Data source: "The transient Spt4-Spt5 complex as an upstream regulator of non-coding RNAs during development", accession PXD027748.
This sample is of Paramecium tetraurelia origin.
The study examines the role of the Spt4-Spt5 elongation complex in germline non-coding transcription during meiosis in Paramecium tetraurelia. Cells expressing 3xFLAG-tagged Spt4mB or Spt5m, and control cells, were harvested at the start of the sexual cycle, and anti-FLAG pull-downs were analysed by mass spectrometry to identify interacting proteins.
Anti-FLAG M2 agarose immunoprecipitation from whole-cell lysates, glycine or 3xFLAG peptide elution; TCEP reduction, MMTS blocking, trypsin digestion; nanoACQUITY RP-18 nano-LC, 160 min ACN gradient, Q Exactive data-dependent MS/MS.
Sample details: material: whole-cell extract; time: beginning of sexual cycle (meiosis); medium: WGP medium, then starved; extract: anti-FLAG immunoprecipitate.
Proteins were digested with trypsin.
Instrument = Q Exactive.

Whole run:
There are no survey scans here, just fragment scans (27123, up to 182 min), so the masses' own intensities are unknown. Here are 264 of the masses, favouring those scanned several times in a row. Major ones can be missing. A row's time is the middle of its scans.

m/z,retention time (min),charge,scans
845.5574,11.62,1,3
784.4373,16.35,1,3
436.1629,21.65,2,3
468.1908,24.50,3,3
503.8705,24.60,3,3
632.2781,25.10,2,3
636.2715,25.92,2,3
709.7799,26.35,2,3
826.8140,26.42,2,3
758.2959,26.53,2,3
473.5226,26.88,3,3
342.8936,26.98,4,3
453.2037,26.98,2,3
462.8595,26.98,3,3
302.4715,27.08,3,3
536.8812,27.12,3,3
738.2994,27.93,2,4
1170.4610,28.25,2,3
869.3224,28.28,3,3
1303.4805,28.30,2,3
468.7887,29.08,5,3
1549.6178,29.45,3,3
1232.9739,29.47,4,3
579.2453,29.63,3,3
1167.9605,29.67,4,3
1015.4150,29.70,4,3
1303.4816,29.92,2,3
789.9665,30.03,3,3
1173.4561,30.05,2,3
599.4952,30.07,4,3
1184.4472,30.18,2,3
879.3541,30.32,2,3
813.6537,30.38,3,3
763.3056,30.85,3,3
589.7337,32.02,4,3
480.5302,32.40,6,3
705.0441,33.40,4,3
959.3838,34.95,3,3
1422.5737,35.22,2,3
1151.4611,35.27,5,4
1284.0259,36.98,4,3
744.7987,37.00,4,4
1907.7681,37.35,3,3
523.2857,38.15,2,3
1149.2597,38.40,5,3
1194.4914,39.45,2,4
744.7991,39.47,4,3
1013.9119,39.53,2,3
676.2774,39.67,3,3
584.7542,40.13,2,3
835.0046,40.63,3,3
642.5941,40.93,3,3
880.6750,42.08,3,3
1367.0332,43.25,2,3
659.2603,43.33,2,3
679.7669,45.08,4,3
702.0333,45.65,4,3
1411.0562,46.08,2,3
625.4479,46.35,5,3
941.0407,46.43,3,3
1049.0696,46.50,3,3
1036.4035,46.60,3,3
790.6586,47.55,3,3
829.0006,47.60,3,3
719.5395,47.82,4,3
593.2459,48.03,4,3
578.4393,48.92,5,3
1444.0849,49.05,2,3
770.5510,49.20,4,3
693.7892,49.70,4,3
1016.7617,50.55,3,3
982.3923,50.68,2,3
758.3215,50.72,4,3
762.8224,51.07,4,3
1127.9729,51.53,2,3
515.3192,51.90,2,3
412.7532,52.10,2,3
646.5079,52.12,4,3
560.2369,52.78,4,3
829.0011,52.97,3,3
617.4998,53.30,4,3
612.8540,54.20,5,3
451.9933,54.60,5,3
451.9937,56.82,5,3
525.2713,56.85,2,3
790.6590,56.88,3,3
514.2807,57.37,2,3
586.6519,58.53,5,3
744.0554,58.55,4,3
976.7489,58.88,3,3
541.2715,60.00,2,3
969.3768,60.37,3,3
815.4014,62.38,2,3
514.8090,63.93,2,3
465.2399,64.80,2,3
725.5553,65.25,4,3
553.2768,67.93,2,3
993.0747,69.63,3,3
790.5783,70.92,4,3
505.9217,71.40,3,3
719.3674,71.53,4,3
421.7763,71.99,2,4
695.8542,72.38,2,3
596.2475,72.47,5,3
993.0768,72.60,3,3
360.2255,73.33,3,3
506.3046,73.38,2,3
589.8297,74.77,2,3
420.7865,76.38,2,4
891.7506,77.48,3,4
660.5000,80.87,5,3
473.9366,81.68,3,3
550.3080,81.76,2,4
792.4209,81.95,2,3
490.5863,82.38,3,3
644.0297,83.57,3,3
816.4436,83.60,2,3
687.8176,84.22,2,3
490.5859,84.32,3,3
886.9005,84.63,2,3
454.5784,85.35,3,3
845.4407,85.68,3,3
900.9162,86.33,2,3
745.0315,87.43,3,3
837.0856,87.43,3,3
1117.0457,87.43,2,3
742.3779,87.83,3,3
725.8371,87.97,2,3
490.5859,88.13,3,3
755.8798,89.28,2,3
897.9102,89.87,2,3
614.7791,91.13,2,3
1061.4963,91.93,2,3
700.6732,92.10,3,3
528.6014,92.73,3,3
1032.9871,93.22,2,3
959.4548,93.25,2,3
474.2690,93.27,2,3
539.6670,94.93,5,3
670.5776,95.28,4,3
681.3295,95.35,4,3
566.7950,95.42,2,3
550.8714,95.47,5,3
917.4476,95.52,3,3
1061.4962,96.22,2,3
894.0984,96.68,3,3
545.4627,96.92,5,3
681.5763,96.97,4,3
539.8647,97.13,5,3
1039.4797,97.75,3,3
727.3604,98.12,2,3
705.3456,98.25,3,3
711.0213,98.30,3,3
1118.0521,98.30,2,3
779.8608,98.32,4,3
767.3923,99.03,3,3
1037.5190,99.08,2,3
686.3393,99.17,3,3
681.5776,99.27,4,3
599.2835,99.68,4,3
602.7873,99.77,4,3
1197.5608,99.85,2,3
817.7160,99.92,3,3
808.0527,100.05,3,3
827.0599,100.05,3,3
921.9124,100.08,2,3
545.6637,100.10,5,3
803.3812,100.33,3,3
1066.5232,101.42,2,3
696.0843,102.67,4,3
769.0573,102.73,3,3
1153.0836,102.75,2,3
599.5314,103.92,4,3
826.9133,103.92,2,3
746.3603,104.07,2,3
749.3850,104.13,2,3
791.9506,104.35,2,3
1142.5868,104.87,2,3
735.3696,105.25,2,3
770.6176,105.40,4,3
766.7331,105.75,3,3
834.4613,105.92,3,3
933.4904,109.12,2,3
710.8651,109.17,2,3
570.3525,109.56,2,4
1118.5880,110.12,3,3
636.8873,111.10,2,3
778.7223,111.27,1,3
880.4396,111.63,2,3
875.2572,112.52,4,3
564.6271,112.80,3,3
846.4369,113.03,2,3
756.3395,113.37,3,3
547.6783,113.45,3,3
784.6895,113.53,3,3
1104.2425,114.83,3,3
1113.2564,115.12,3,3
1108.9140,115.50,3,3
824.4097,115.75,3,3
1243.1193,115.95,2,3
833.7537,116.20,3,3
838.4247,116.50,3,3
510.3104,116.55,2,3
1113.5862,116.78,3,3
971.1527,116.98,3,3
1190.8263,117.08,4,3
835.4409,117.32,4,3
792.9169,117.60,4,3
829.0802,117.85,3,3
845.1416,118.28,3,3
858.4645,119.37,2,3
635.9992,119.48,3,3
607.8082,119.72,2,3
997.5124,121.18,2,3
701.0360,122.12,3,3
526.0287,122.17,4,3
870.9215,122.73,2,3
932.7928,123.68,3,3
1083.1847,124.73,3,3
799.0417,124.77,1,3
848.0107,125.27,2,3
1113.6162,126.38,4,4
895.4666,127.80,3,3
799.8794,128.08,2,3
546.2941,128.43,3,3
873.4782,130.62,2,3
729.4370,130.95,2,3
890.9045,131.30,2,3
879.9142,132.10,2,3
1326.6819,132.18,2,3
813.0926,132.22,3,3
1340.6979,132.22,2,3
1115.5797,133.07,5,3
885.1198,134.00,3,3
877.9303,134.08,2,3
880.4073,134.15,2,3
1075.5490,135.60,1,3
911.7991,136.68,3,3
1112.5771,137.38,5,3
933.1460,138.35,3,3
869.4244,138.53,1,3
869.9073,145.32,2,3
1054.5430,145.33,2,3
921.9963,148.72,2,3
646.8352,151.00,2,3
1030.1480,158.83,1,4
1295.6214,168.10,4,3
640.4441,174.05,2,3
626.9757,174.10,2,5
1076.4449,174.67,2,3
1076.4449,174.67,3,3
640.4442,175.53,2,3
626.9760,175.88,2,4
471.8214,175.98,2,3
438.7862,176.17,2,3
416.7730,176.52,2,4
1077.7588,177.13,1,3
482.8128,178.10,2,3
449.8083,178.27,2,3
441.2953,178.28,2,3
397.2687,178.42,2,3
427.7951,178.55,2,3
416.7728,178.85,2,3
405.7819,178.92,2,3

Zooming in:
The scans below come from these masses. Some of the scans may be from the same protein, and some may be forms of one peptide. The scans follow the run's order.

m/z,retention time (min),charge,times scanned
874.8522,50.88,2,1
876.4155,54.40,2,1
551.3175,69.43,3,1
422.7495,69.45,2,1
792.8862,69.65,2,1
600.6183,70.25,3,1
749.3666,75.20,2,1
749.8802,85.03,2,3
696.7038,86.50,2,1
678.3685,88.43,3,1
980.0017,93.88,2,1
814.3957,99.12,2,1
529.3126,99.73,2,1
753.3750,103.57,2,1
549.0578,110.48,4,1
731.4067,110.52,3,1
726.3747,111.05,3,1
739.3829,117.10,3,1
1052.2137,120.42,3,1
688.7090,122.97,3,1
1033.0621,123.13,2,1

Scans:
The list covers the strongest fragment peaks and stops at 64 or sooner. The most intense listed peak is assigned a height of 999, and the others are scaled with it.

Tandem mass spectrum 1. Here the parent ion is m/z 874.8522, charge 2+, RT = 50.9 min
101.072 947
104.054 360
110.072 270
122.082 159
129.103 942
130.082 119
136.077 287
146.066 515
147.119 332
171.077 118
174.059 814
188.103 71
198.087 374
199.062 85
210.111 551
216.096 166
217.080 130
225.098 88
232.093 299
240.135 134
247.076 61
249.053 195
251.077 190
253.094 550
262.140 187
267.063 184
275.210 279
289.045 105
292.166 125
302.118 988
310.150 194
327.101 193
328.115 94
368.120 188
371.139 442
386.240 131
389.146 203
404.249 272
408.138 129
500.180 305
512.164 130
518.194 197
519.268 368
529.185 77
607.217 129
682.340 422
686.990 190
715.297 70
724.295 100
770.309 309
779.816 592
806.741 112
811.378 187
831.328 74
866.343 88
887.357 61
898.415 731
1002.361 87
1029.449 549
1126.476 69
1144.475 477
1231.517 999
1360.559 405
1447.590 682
Plausible peptides:
1. [+42.0106]-MQSESDMSEYDEKK (confidence 0.99)
From: Spt4/RpoE2 zinc finger domain-containing protein (GSPATT00003561001, A0E5Y1)
Peak annotations:
mz,ion
1231.517,y10
302.118,b2
101.072,imm(Q)
129.103,y1-H2O
174.059,b1
898.415,y7
1447.590,y12
779.816,y13-NH3++
1029.449,y8
1144.475,y9
371.139,b3-H2O
682.340,y5
1360.559,y11
198.087,QS-H2O internal
519.268,y4
104.054,imm(M)
500.180,b4-H2O
136.077,imm(Y)
275.210,y2
404.249,y3
389.146,b3
518.194,b4
811.378,y6
216.096,QS internal
386.240,y3-H2O
217.080,SE internal
408.138,EYD internal
724.295,y12++
866.343,precursor-NH3++
188.103,QS-CO internal
715.297,y12-H2O++
1126.476,y9-H2O
247.076,DM internal

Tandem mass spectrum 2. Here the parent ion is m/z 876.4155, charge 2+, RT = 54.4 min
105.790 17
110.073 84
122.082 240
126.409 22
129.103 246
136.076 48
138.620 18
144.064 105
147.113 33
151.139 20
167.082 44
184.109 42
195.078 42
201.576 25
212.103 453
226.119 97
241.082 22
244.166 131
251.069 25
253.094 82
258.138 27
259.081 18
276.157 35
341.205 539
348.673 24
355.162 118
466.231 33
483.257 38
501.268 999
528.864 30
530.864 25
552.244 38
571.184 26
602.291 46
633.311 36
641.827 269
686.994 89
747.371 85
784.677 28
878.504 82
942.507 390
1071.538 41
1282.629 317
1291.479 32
Plausible peptides:
1. EEPNPNEPTQFQPPK (confidence 0.85)
From: Uncharacterized protein (GSPATT00002157001, A0DG62)
Peak annotations:
mz,ion
942.507,y8
1282.629,y11
641.827,y11++
129.103,y1-H2O
244.166,y2
747.371,y13++
602.291,PTQFQ internal
1071.538,y9
552.244,PNPNE internal
633.311,y11-NH3++
147.113,y1
241.082,b2-H2O

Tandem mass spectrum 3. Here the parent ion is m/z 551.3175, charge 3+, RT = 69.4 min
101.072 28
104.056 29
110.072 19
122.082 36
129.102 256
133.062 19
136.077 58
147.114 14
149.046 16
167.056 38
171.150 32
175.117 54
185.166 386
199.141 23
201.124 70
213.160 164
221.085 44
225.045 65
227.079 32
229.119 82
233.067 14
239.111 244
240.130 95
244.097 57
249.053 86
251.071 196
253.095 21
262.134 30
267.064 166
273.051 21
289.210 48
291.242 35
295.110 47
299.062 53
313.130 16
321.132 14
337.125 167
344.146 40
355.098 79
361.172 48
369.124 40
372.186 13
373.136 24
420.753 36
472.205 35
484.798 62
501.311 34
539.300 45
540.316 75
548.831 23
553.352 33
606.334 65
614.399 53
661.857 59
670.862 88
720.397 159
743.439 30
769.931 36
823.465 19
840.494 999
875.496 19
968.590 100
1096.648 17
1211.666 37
Plausible peptides:
1. LVVEDQKPELNVIR (confidence 0.99)
From: DNA/RNA-binding protein Alba-like domain-containing protein (GSPATT00022533001, A0E244)
Peak annotations:
mz,ion
840.494,y7
185.166,a2
213.160,b2
720.397,y12++
968.590,y8
670.862,y11++
229.119,VE internal
540.316,y9-NH3++
201.124,VE-CO internal
606.334,y10++
484.798,y8++
661.857,y11-H2O++
175.117,y1
614.399,y5
344.146,VED internal
1211.666,y10
769.931,y13++
420.753,y7++
472.205,VEDQ internal
501.311,y4
743.439,y6
101.072,imm(Q)
373.136,EDQ internal
548.831,y9++
823.465,y7-NH3
1096.648,y9
372.186,DQK internal

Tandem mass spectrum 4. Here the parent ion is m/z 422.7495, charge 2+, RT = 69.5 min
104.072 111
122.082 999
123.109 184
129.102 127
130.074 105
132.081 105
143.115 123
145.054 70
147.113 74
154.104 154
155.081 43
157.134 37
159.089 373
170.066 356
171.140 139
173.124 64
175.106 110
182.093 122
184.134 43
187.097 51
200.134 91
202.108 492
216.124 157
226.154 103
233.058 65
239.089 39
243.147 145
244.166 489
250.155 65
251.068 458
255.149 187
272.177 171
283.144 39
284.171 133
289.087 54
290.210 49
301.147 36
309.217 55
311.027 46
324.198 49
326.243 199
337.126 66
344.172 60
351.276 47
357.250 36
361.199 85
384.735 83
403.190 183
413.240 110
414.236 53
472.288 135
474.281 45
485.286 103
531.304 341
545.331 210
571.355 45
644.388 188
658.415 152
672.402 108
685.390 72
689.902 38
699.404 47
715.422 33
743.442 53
Plausible peptides:
1. WLSTLPK (confidence 0.99)
From: Uncharacterized protein (GSPATT00002157001, A0DG62)
Peak annotations:
mz,ion
244.166,y2
545.331,y5
272.177,a2
658.415,y6
129.102,y1-H2O
226.154,y2-H2O
147.113,y1
414.236,precursor-NH3++
357.250,y3
Probable second peptide in the scan: QAIGIWR [z=2] - y2 361.199, y3 474.281, y4 531.304, y5 644.388, y6 715.422

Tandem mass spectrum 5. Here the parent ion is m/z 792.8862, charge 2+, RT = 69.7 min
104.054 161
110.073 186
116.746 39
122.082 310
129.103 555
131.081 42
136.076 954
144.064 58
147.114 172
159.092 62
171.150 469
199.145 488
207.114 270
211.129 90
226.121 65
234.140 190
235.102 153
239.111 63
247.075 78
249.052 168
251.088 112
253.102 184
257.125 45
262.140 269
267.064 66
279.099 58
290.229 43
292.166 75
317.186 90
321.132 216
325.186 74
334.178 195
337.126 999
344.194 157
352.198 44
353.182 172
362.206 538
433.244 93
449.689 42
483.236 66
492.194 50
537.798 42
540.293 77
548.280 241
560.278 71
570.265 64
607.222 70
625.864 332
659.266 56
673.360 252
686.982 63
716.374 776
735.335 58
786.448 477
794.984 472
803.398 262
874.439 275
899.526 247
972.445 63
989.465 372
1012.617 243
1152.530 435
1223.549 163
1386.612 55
Plausible peptides:
1. VVYAYDASPAWQSK (confidence 0.99)
From: 3-hydroxyisobutyrate dehydrogenase (GSPATT00035541001, A0C6J5)
Peak annotations:
mz,ion
136.076,imm(Y)
716.374,y6
129.103,y1-H2O
362.206,b3
199.145,b2
171.150,a2
1152.530,y10
989.465,y9
874.439,y8
803.398,y7
548.280,y4
234.140,y2
147.114,y1
1223.549,b11
344.194,b3-H2O
433.244,b4
483.236,PAWQ internal
570.265,PAWQS internal
972.445,y9-NH3
159.092,imm(W)
279.099,YD internal
1386.612,y12

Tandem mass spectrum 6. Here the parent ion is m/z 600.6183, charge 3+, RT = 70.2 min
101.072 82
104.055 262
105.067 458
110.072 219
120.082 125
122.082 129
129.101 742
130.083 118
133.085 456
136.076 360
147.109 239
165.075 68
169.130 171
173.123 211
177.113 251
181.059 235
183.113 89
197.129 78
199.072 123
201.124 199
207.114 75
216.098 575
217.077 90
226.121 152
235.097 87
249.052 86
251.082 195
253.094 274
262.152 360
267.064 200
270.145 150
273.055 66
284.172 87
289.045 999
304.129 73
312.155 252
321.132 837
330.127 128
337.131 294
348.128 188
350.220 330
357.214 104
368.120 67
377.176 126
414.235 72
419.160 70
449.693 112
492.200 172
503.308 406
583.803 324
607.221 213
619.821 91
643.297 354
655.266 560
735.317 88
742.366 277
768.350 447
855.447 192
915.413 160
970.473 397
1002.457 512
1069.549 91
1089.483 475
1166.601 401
Plausible peptides:
1. SQMTDAPVDLVCQQHK (confidence 0.99)
From: Uncharacterized protein (GSPATT00011656001, A0CZ38)
Peak annotations:
mz,ion
129.101,y1-H2O
216.098,b2
1166.601,y10
970.473,y8
643.297,y5
583.803,y10++
742.366,y6
104.055,imm(M)
312.155,PVD internal
110.072,imm(H)
855.447,y7
199.072,b2-NH3
1069.549,y9
284.172,y2
101.072,imm(Q)
419.160,MTDA internal

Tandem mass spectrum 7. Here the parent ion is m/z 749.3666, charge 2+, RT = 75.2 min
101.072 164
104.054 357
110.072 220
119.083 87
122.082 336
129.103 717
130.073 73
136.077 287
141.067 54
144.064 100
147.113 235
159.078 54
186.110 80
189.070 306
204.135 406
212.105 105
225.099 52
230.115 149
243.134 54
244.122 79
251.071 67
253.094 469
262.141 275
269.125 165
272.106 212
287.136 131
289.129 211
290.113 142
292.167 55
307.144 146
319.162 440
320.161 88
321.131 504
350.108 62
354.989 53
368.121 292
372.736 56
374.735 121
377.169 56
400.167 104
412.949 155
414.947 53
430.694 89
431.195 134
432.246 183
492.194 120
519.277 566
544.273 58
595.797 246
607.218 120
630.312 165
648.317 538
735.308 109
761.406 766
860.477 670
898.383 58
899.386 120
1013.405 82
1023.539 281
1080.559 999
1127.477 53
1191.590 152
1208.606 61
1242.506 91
Plausible peptides:
1. MGTQGYVIESIDGK (confidence 0.99)
From: Uncharacterized protein (GSPATT00002157001, A0DG62)
Peak annotations:
mz,ion
1080.559,y10
761.406,y7
129.103,y1-H2O
860.477,y8
519.277,y5
648.317,y6
319.162,y3
204.135,y2
104.054,imm(M)
189.070,b2
136.077,imm(Y)
1023.539,y9
147.113,y1
272.106,b3-H2O
432.246,y4
269.125,GTQ-H2O internal
630.312,y6-H2O
101.072,imm(Q)
1191.590,y11-NH3
230.115,TQ internal
287.136,GTQ internal
212.105,TQ-H2O internal
400.167,b4-H2O
320.161,GYV internal
243.134,IE internal
141.067,GT-H2O internal
159.078,GT internal

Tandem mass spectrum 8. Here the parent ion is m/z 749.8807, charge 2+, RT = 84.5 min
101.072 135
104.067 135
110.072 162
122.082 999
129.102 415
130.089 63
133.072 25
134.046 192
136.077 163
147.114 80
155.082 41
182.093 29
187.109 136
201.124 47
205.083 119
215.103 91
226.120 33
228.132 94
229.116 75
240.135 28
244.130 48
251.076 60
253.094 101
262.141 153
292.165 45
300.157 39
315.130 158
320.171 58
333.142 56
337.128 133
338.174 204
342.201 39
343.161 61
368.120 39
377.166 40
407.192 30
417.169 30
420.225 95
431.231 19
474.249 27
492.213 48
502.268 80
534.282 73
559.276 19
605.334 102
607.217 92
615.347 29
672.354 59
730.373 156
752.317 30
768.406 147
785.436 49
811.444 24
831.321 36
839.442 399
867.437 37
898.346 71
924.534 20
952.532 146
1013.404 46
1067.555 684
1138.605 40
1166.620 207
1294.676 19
Plausible peptides:
1. SIHPGLYAIDVQAD (confidence 0.99)
From: Spt4/RpoE2 zinc finger domain-containing protein (GSPATT00003561001, A0E5Y1)
Peak annotations:
mz,ion
1067.555,b10
839.442,b8
1166.620,b11
134.046,y1
136.077,imm(Y)
110.072,imm(H)
315.130,y3-H2O
768.406,b7
952.532,b9
187.109,DV-CO internal
101.072,imm(Q)
205.083,y2
420.225,b8++
215.103,DV internal
502.268,PGLYA internal
534.282,b10++
343.161,DVQ internal
320.171,b3-H2O
333.142,y3
201.124,b2
155.082,PG internal
300.157,AID internal
474.249,b5-H2O
811.444,a8
924.534,a9
431.231,PGLY internal
1294.676,b12

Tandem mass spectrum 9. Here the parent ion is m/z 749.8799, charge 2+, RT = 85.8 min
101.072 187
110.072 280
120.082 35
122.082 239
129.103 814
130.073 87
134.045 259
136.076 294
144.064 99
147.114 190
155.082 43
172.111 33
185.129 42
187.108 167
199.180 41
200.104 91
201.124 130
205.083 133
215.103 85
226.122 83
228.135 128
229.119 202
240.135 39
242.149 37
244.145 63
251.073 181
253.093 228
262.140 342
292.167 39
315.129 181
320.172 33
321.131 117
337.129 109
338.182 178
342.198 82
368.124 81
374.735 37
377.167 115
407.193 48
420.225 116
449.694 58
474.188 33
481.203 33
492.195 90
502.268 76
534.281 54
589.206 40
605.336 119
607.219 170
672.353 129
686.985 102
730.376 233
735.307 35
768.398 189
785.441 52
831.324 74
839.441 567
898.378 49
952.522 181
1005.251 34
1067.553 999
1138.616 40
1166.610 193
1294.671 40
The same precursor as scan 8. The peaks in common include scan 8's b8++, b9, b10, b10++, b11, b12, y1 and y2.
Plausible peptides:
1. SIHPGLYAIDVQAD (confidence 0.99)
From: Spt4/RpoE2 zinc finger domain-containing protein (GSPATT00003561001, A0E5Y1)
Peak annotations:
mz,ion
1067.553,b10
839.441,b8
136.076,imm(Y)
110.072,imm(H)
134.045,y1
229.119,ID internal
1166.610,b11
768.398,b7
101.072,imm(Q)
315.129,y3-H2O
952.522,b9
338.182,b3
187.108,DV-CO internal
205.083,y2
201.124,b2
228.135,VQ internal
605.336,b6
420.225,b8++
200.104,QA internal
215.103,DV internal
502.268,PGLYA internal
534.281,b10++
155.082,PG internal
185.129,AI internal
1294.671,b12
320.172,b3-H2O

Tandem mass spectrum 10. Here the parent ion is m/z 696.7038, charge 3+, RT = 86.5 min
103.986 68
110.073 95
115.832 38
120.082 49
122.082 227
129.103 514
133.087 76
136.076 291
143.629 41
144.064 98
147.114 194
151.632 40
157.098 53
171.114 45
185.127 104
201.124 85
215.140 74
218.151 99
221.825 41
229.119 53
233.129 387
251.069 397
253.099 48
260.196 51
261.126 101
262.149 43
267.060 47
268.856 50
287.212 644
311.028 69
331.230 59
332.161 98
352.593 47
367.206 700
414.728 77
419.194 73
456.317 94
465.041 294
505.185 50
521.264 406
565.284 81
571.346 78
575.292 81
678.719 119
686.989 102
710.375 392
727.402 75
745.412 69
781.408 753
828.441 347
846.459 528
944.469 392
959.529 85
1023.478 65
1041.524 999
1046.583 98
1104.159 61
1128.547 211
Plausible peptides:
1. KTLIDSSTISPYASYELAK selected as M+1 (confidence 0.99)
From: 3-hydroxyisobutyrate dehydrogenase (GSPATT00035541001, A0C6J5)
Peak annotations:
mz,ion
1041.524,y9
781.408,y7
846.459,b8
129.103,y1-H2O
521.264,y9++
944.469,y8
710.375,y6
828.441,b8-H2O
136.076,imm(Y)
1128.547,y10
147.114,y1
185.127,LA internal
218.151,y2
1046.583,b10
332.161,PYA internal
456.317,b4
959.529,b9
201.124,y2-NH3
571.346,b5
414.728,b8-H2O++
727.402,b7-H2O
215.140,TL internal
419.194,SPYA internal
745.412,b7
331.230,y3
229.119,ID internal

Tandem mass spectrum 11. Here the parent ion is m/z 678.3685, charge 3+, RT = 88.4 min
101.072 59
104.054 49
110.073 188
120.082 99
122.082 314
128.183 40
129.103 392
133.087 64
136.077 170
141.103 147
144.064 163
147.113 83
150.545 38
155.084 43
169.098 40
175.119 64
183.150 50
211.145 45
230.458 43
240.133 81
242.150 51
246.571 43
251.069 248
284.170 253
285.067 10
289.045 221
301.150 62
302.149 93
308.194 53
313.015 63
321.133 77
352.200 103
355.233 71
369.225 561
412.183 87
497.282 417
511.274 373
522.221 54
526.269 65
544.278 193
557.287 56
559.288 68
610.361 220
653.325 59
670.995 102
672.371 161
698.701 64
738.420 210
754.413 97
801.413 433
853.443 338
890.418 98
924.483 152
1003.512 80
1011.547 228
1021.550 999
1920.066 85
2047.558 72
Plausible peptides:
1. KEPGFLEPLPADQIQPPR selected as M+1 (confidence 0.99)
From: DNA/RNA-binding protein Alba-like domain-containing protein (GSPATT00022533001, A0E244)
Peak annotations:
mz,ion
1021.550,y9
369.225,y3
801.413,b7
497.282,y4
511.274,y9++
853.443,y7
1011.547,b9
610.361,y5
738.420,y6
544.278,PGFLE internal
672.371,b6
924.483,y8
352.200,y3-NH3
120.082,imm(F)
302.149,PGF internal
412.183,PADQ internal
240.133,b2-H2O
1003.512,y9-H2O
559.288,b5
175.119,y1
101.072,imm(Q)
653.325,PADQIQ internal
308.194,PLP internal
242.150,QI internal
183.150,PL-CO internal
211.145,PL internal
169.098,b3-H2O++

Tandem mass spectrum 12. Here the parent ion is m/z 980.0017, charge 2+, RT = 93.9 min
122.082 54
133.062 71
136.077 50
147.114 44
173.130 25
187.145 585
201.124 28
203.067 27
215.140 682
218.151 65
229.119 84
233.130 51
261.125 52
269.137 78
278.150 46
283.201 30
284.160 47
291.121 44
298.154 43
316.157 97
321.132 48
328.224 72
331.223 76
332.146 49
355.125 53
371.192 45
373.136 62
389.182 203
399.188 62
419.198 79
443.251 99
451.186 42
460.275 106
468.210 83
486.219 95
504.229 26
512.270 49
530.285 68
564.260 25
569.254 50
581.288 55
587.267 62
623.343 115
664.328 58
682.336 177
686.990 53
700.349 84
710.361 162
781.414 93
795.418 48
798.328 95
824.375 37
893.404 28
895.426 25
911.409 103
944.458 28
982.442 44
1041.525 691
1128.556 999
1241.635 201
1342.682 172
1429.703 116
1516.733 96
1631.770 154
Plausible peptides:
1. TLIDSSTISPYASYELAK (confidence 0.99)
From: 3-hydroxyisobutyrate dehydrogenase (GSPATT00035541001, A0C6J5)
Peak annotations:
mz,ion
1128.556,y10
1041.525,y9
215.140,b2
187.145,a2
1241.635,y11
1342.682,y12
710.361,y6
1631.770,y15
1429.703,y13
623.343,y5
460.275,y4
443.251,b4
1516.733,y14
781.414,y7
700.349,b7-H2O
229.119,ID internal
328.224,b3
530.285,b5
218.151,y2
261.125,PY internal
233.130,PY-CO internal
136.077,imm(Y)
512.270,b5-H2O
147.114,y1
201.124,y2-NH3
944.458,y8
203.067,DS internal

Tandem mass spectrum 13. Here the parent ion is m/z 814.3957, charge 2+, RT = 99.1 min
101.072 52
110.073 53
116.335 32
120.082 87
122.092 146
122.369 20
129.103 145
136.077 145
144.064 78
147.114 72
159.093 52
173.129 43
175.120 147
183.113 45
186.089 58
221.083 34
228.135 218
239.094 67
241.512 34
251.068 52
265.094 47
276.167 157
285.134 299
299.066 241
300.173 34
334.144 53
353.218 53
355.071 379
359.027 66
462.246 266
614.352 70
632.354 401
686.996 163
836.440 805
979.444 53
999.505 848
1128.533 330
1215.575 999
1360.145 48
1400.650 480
Plausible peptides:
1. INGQSEYGFGLWTR (confidence 0.99)
From: Uncharacterized protein (GSPATT00002157001, A0DG62)
Peak annotations:
mz,ion
1215.575,y10
999.505,y8
836.440,y7
1400.650,y12
632.354,y5
1128.533,y9
462.246,y3
228.135,b2
276.167,y2
175.120,y1
136.077,imm(Y)
120.082,imm(F)
186.089,GQ internal
101.072,imm(Q)
159.093,imm(W)
300.173,LW internal

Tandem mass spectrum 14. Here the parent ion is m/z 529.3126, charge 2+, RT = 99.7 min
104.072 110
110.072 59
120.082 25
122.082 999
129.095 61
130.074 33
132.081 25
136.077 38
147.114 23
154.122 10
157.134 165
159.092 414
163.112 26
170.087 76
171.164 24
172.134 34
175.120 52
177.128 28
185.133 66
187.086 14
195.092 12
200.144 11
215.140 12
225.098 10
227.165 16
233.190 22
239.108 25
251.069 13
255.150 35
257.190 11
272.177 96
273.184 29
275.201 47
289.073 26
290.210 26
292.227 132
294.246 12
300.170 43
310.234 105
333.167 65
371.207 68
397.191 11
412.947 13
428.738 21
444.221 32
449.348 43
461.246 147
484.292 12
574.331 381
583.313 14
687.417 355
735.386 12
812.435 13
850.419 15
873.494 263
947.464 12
Plausible peptides:
1. ALWLLQGTR (confidence 0.80)
From: DNA/RNA-binding protein Alba-like domain-containing protein (GSPATT00022533001, A0E244), if the peptide is right
Peak annotations:
mz,ion
159.092,imm(W)
574.331,y5
687.417,y6
873.494,y7
157.134,a2
461.246,y4
272.177,LW-CO internal
371.207,b3
175.120,y1
300.170,LW internal
444.221,y4-NH3
428.738,y7-NH3++
484.292,b4

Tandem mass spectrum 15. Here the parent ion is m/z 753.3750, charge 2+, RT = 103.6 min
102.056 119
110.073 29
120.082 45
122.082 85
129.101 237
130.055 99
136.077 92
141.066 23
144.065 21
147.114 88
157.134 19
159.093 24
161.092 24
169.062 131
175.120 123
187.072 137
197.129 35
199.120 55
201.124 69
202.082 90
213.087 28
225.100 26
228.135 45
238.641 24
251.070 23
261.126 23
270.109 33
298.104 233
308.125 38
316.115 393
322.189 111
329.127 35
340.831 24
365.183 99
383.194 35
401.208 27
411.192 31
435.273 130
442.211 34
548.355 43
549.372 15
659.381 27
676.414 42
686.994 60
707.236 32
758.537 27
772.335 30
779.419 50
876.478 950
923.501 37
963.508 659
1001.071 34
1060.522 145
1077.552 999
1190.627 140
Plausible peptides:
1. EGEINSPCQILFR (confidence 0.85)
2. EGEINSPCQLLFR (confidence 0.15)
The I/L forms fit the peaks equally well.
From: Uncharacterized protein (GSPATT00002157001, A0DG62)
Peak annotations for the leading candidate:
mz,ion
1077.552,y9
876.478,y7
963.508,y8
316.115,b3
298.104,b3-H2O
1060.522,y9-NH3
1190.627,y10
187.072,b2
169.062,b2-H2O
435.273,y3
175.120,y1
102.056,a1
322.189,y2
202.082,NS internal
779.419,y6
228.135,IN internal
120.082,imm(F)
548.355,y4
676.414,y5
329.127,PCQ internal
442.211,PCQI internal
411.192,b4-H2O
659.381,y5-NH3

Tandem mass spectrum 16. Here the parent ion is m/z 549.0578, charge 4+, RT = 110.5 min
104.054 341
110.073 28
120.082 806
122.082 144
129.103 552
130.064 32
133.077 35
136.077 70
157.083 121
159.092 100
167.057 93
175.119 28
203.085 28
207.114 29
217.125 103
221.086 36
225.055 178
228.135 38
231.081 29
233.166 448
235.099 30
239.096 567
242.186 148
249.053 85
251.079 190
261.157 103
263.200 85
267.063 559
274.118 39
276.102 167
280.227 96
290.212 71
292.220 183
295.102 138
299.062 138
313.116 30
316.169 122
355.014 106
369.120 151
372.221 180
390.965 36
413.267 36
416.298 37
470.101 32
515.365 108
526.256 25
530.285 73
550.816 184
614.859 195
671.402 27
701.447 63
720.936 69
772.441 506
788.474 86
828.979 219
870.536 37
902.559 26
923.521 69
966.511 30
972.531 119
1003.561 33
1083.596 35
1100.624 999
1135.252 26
Plausible peptides:
1. LFSGMICVLKPSQSWVIRK selected as M+1 (confidence 0.99)
From: Spt4/RpoE2 zinc finger domain-containing protein (GSPATT00003561001, A0E5Y1)
Peak annotations:
mz,ion
1100.624,y9
120.082,imm(F)
129.103,y1-H2O
772.441,y13++
233.166,a2
104.054,imm(M)
828.979,y14++
614.859,y10++
550.816,y9++
276.102,SGM internal
242.186,LK internal
316.169,ICV internal
515.365,y4
261.157,b2
159.092,imm(W)
788.474,y6
720.936,y12++
701.447,y5
274.118,SW internal
416.298,y3
1083.596,y9-NH3
1003.561,y8
203.085,CV internal
671.402,y11++

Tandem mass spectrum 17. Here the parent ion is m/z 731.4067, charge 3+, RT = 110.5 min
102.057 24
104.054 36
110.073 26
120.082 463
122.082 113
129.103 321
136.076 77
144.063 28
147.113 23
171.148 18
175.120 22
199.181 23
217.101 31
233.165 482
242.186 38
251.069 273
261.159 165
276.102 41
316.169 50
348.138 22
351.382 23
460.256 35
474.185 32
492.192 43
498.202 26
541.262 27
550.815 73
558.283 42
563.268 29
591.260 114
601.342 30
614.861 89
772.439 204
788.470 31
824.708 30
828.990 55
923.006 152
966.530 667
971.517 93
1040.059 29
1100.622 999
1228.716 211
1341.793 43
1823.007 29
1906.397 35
Plausible peptides:
1. LFSGMICVLKPSQSWVIRK (confidence 0.99)
From: Spt4/RpoE2 zinc finger domain-containing protein (GSPATT00003561001, A0E5Y1)
Peak annotations:
mz,ion
1100.622,y9
966.530,y17++
233.165,a2
120.082,imm(F)
129.103,y1-H2O
1228.716,y10
772.439,y13++
261.159,b2
923.006,y16++
614.861,y10++
550.815,y9++
828.990,y14++
316.169,ICV internal
1341.793,y11
276.102,SGM internal
242.186,LK internal
104.054,imm(M)
788.470,y6
217.101,IC internal
1040.059,y18++
147.113,y1

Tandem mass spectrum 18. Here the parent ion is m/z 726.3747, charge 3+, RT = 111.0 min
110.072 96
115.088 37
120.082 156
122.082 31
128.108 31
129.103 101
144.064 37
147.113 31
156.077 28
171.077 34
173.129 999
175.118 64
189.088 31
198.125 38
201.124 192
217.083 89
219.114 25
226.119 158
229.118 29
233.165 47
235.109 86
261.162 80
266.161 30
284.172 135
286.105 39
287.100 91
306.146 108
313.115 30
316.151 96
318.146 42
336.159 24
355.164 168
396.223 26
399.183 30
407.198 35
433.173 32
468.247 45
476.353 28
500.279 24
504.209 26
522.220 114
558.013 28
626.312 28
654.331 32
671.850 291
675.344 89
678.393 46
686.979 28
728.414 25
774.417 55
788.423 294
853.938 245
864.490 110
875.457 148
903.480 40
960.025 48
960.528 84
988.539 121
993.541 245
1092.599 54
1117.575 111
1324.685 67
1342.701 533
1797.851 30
Plausible peptides:
1. SIDTSFALPQELTVDYIHK (confidence 0.99)
From: Uncharacterized protein (GSPATT00002157001, A0DG62)
Peak annotations:
mz,ion
173.129,a2
1342.701,y11
671.850,y11++
201.124,b2
355.164,PQE internal
226.119,PQ internal
120.082,imm(F)
875.457,y7
284.172,y2
988.539,y8
1117.575,y9
306.146,SFA internal
129.103,y1-H2O
316.151,b3
110.072,imm(H)
217.083,DT internal
675.344,y5
235.109,SF internal
1324.685,y11-H2O
774.417,y6
468.247,LPQE internal
198.125,PQ-CO internal
171.077,TS-H2O internal
189.088,TS internal
147.113,y1
266.161,y2-H2O
399.183,b4-H2O
229.118,ID internal
219.114,FA internal
Probable second peptide in the scan: GNDAVESVYNLLR [z=2] - y1 175.118, b3 287.100, y5 678.393, y7 864.490, y8 993.541, y9 1092.599

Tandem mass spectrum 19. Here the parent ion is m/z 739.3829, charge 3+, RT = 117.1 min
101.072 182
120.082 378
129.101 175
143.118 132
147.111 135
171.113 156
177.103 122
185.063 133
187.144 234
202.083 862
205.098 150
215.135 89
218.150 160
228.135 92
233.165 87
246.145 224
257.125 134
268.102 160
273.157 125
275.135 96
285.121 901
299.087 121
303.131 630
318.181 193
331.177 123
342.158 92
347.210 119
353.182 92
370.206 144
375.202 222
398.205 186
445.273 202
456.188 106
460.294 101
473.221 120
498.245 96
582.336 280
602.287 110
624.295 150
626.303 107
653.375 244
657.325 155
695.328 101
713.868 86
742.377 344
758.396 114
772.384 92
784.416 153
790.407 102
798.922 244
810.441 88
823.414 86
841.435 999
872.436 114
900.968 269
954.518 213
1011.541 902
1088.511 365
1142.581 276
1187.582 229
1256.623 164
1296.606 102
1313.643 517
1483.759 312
Plausible peptides:
1. SNTIGFIGLGNMGIGMAHNLAK (confidence 0.99)
From: 3-hydroxyisobutyrate dehydrogenase (GSPATT00035541001, A0C6J5)
Peak annotations:
mz,ion
841.435,y8
1011.541,y10
285.121,b3-H2O
202.083,b2
303.131,b3
1313.643,y13
120.082,imm(F)
742.377,y15++
1483.759,y15
582.336,y5
1142.581,y11
900.968,y18++
798.922,y16++
653.375,y6
1187.582,b12-H2O
375.202,GFIG internal
954.518,y9
445.273,y4
318.181,IGF internal
398.205,b4-H2O
129.101,y1-H2O
1256.623,y12
218.150,y2
171.113,IG internal
657.325,y13++
784.416,y7
205.098,GF internal
147.111,y1
143.118,IG-CO internal
177.103,GF-CO internal
602.287,b6-H2O
1296.606,y13-NH3
790.407,b8
275.135,a3
228.135,NL internal
713.868,y14++

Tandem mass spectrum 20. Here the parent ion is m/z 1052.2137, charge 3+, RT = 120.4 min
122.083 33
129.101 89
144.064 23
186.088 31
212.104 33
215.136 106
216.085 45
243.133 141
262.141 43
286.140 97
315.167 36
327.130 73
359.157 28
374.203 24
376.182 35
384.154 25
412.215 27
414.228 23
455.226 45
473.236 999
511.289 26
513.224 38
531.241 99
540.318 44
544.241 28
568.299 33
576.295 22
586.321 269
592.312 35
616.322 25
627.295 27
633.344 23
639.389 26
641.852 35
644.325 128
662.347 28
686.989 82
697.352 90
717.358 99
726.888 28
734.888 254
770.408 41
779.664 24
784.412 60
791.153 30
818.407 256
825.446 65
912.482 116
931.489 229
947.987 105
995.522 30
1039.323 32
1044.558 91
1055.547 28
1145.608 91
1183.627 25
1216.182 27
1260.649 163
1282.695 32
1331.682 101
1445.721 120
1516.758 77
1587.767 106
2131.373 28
Plausible peptides:
1. IESSNIKPVSQVADVAANADTIITMLPNDK (confidence 0.99)
From: 3-hydroxyisobutyrate dehydrogenase (GSPATT00035541001, A0C6J5)
Peak annotations:
mz,ion
473.236,y4
586.321,y5
818.407,y7
734.888,b14++
931.489,y8
1260.649,y11
243.133,b2
644.325,b6
1445.721,y13
912.482,b18++
215.136,a2
947.987,b19++
1331.682,y12
531.241,b5
717.358,y6
286.140,VAD internal
1145.608,y10
1044.558,y9
129.101,y1-H2O
1516.758,y14
327.130,PND internal
784.412,b15++
455.226,y4-H2O
262.141,y2
513.224,b5-H2O
315.167,SNI internal
641.852,b12++
592.312,b11++
376.182,y3
568.299,y5-H2O
212.104,PN internal
1282.695,b12
186.088,AN internal
359.157,y3-NH3
627.295,b6-NH3
412.215,PVSQ internal
511.289,PVSQV internal
1183.627,b11
633.344,b12-NH3++

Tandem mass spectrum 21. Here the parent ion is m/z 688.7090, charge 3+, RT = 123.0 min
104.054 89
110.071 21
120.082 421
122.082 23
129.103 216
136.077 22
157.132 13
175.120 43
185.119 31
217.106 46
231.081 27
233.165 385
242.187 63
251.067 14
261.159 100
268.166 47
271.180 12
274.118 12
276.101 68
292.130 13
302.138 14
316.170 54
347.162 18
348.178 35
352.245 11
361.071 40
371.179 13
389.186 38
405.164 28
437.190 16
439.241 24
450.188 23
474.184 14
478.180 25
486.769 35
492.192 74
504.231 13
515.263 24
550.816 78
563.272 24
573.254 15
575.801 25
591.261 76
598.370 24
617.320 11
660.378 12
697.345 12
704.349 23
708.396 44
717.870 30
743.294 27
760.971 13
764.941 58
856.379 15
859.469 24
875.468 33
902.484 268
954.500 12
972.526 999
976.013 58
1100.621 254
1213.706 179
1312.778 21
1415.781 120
Against scan 17, the neutral mass is about 128.09 Da lighter. Recurring here: that scan's b2. Moved by the same mass, divided by the ion's charge: scan 17's y6 to 660.378 (y5 here), y9 to 972.526 (y8 here), y9++ to 486.769 (y8++ here), y10 to 1100.621 (y9 here), y10++ to 550.816 (y9++ here).
Plausible peptides:
1. LFSGMICVLKPSQSWVIR (confidence 0.99)
From: Spt4/RpoE2 zinc finger domain-containing protein (GSPATT00003561001, A0E5Y1)
Peak annotations:
mz,ion
972.526,y8
120.082,imm(F)
233.165,a2
902.484,y16++
1100.621,y9
1213.706,y10
1415.781,y12
261.159,b2
104.054,imm(M)
550.816,y9++
276.101,SGM internal
242.187,LK internal
764.941,y13++
976.013,y17++
316.170,ICV internal
708.396,y12++
175.120,y1
389.186,SGMI internal
486.769,y8++
875.468,y7
405.164,GMIC internal
1312.778,y11
292.130,FSG internal
271.180,y2-NH3
954.500,y8-H2O
660.378,y5
274.118,SW internal

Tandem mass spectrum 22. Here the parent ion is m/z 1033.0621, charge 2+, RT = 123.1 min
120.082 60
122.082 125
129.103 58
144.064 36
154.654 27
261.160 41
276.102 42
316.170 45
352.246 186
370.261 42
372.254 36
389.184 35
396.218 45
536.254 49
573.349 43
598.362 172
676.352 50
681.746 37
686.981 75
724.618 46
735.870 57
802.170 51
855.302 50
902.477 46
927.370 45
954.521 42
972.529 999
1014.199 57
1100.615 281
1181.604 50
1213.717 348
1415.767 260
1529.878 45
Plausible peptides:
1. LFSGMICVLKPSQSWVIR selected as M+1 (confidence 0.90)
From: Spt4/RpoE2 zinc finger domain-containing protein (GSPATT00003561001, A0E5Y1)
Peak annotations:
mz,ion
972.529,y8
1213.717,y10
1100.615,y9
1415.767,y12
598.362,y10-H2O++
120.082,imm(F)
536.254,b5
902.477,y16++
316.170,ICV internal
573.349,y4
954.521,y8-H2O
276.102,SGM internal
261.160,b2
389.184,SGMI internal

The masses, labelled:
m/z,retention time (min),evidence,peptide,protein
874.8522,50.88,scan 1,[+42.0106]-MQSESDMSEYDEKK,Spt4/RpoE2 zinc finger domain-containing protein (A0E5Y1)
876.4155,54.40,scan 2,EEPNPNEPTQFQPPK,Uncharacterized protein (A0DG62)
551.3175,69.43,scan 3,LVVEDQKPELNVIR,DNA/RNA-binding protein Alba-like domain-containing protein (A0E244)
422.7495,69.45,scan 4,WLSTLPK,Uncharacterized protein (A0DG62)
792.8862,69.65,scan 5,VVYAYDASPAWQSK,3-hydroxyisobutyrate dehydrogenase (A0C6J5)
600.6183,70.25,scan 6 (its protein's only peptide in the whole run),SQMTDAPVDLVCQQHK,Uncharacterized protein (A0CZ38) (rests on one peptide)
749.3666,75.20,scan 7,MGTQGYVIESIDGK,Uncharacterized protein (A0DG62)
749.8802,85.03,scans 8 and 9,SIHPGLYAIDVQAD,Spt4/RpoE2 zinc finger domain-containing protein (A0E5Y1)
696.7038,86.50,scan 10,KTLIDSSTISPYASYELAK selected as M+1,3-hydroxyisobutyrate dehydrogenase (A0C6J5)
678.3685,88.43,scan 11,KEPGFLEPLPADQIQPPR selected as M+1,DNA/RNA-binding protein Alba-like domain-containing protein (A0E244)
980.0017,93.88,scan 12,TLIDSSTISPYASYELAK,3-hydroxyisobutyrate dehydrogenase (A0C6J5)
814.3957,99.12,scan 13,INGQSEYGFGLWTR,Uncharacterized protein (A0DG62)
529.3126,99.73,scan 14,ALWLLQGTR (uncertain),"DNA/RNA-binding protein Alba-like domain-containing protein (A0E244), if the peptide is right"
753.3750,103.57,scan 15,EGEINSPCQILFR,Uncharacterized protein (A0DG62)
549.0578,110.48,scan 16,LFSGMICVLKPSQSWVIRK selected as M+1,Spt4/RpoE2 zinc finger domain-containing protein (A0E5Y1)
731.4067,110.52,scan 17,LFSGMICVLKPSQSWVIRK,Spt4/RpoE2 zinc finger domain-containing protein (A0E5Y1)
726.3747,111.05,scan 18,SIDTSFALPQELTVDYIHK,Uncharacterized protein (A0DG62)
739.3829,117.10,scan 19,SNTIGFIGLGNMGIGMAHNLAK,3-hydroxyisobutyrate dehydrogenase (A0C6J5)
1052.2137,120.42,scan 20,IESSNIKPVSQVADVAANADTIITMLPNDK,3-hydroxyisobutyrate dehydrogenase (A0C6J5)
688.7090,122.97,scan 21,LFSGMICVLKPSQSWVIR,Spt4/RpoE2 zinc finger domain-containing protein (A0E5Y1)
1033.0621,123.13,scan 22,LFSGMICVLKPSQSWVIR selected as M+1,Spt4/RpoE2 zinc finger domain-containing protein (A0E5Y1)

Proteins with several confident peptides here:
- Scans 1, 8, 9, 16, 17, 21 and 22: 4 peptides of Spt4/RpoE2 zinc finger domain-containing protein (GSPATT00003561001, A0E5Y1). These scans cover residues 1-14, 56-74 and 80-93 of its 93 residues.
- Scans 2, 4, 7, 13, 15 and 18: 6 peptides of Uncharacterized protein (GSPATT00002157001, A0DG62). These scans cover residues 946-960, 1437-1457, 1471-1484, 2451-2469 and 2516-2528 of its 2555 residues.
- Scans 3 and 11: 2 peptides of DNA/RNA-binding protein Alba-like domain-containing protein (GSPATT00022533001, A0E244). These scans cover residues 10-23 and 130-147 of its 325 residues. Scan 14 may belong here too.
- Scans 5, 10, 12, 19 and 20: 5 peptides of 3-hydroxyisobutyrate dehydrogenase (GSPATT00035541001, A0C6J5). These scans cover residues 11-32, 35-78 and 93-111 of its 299 residues.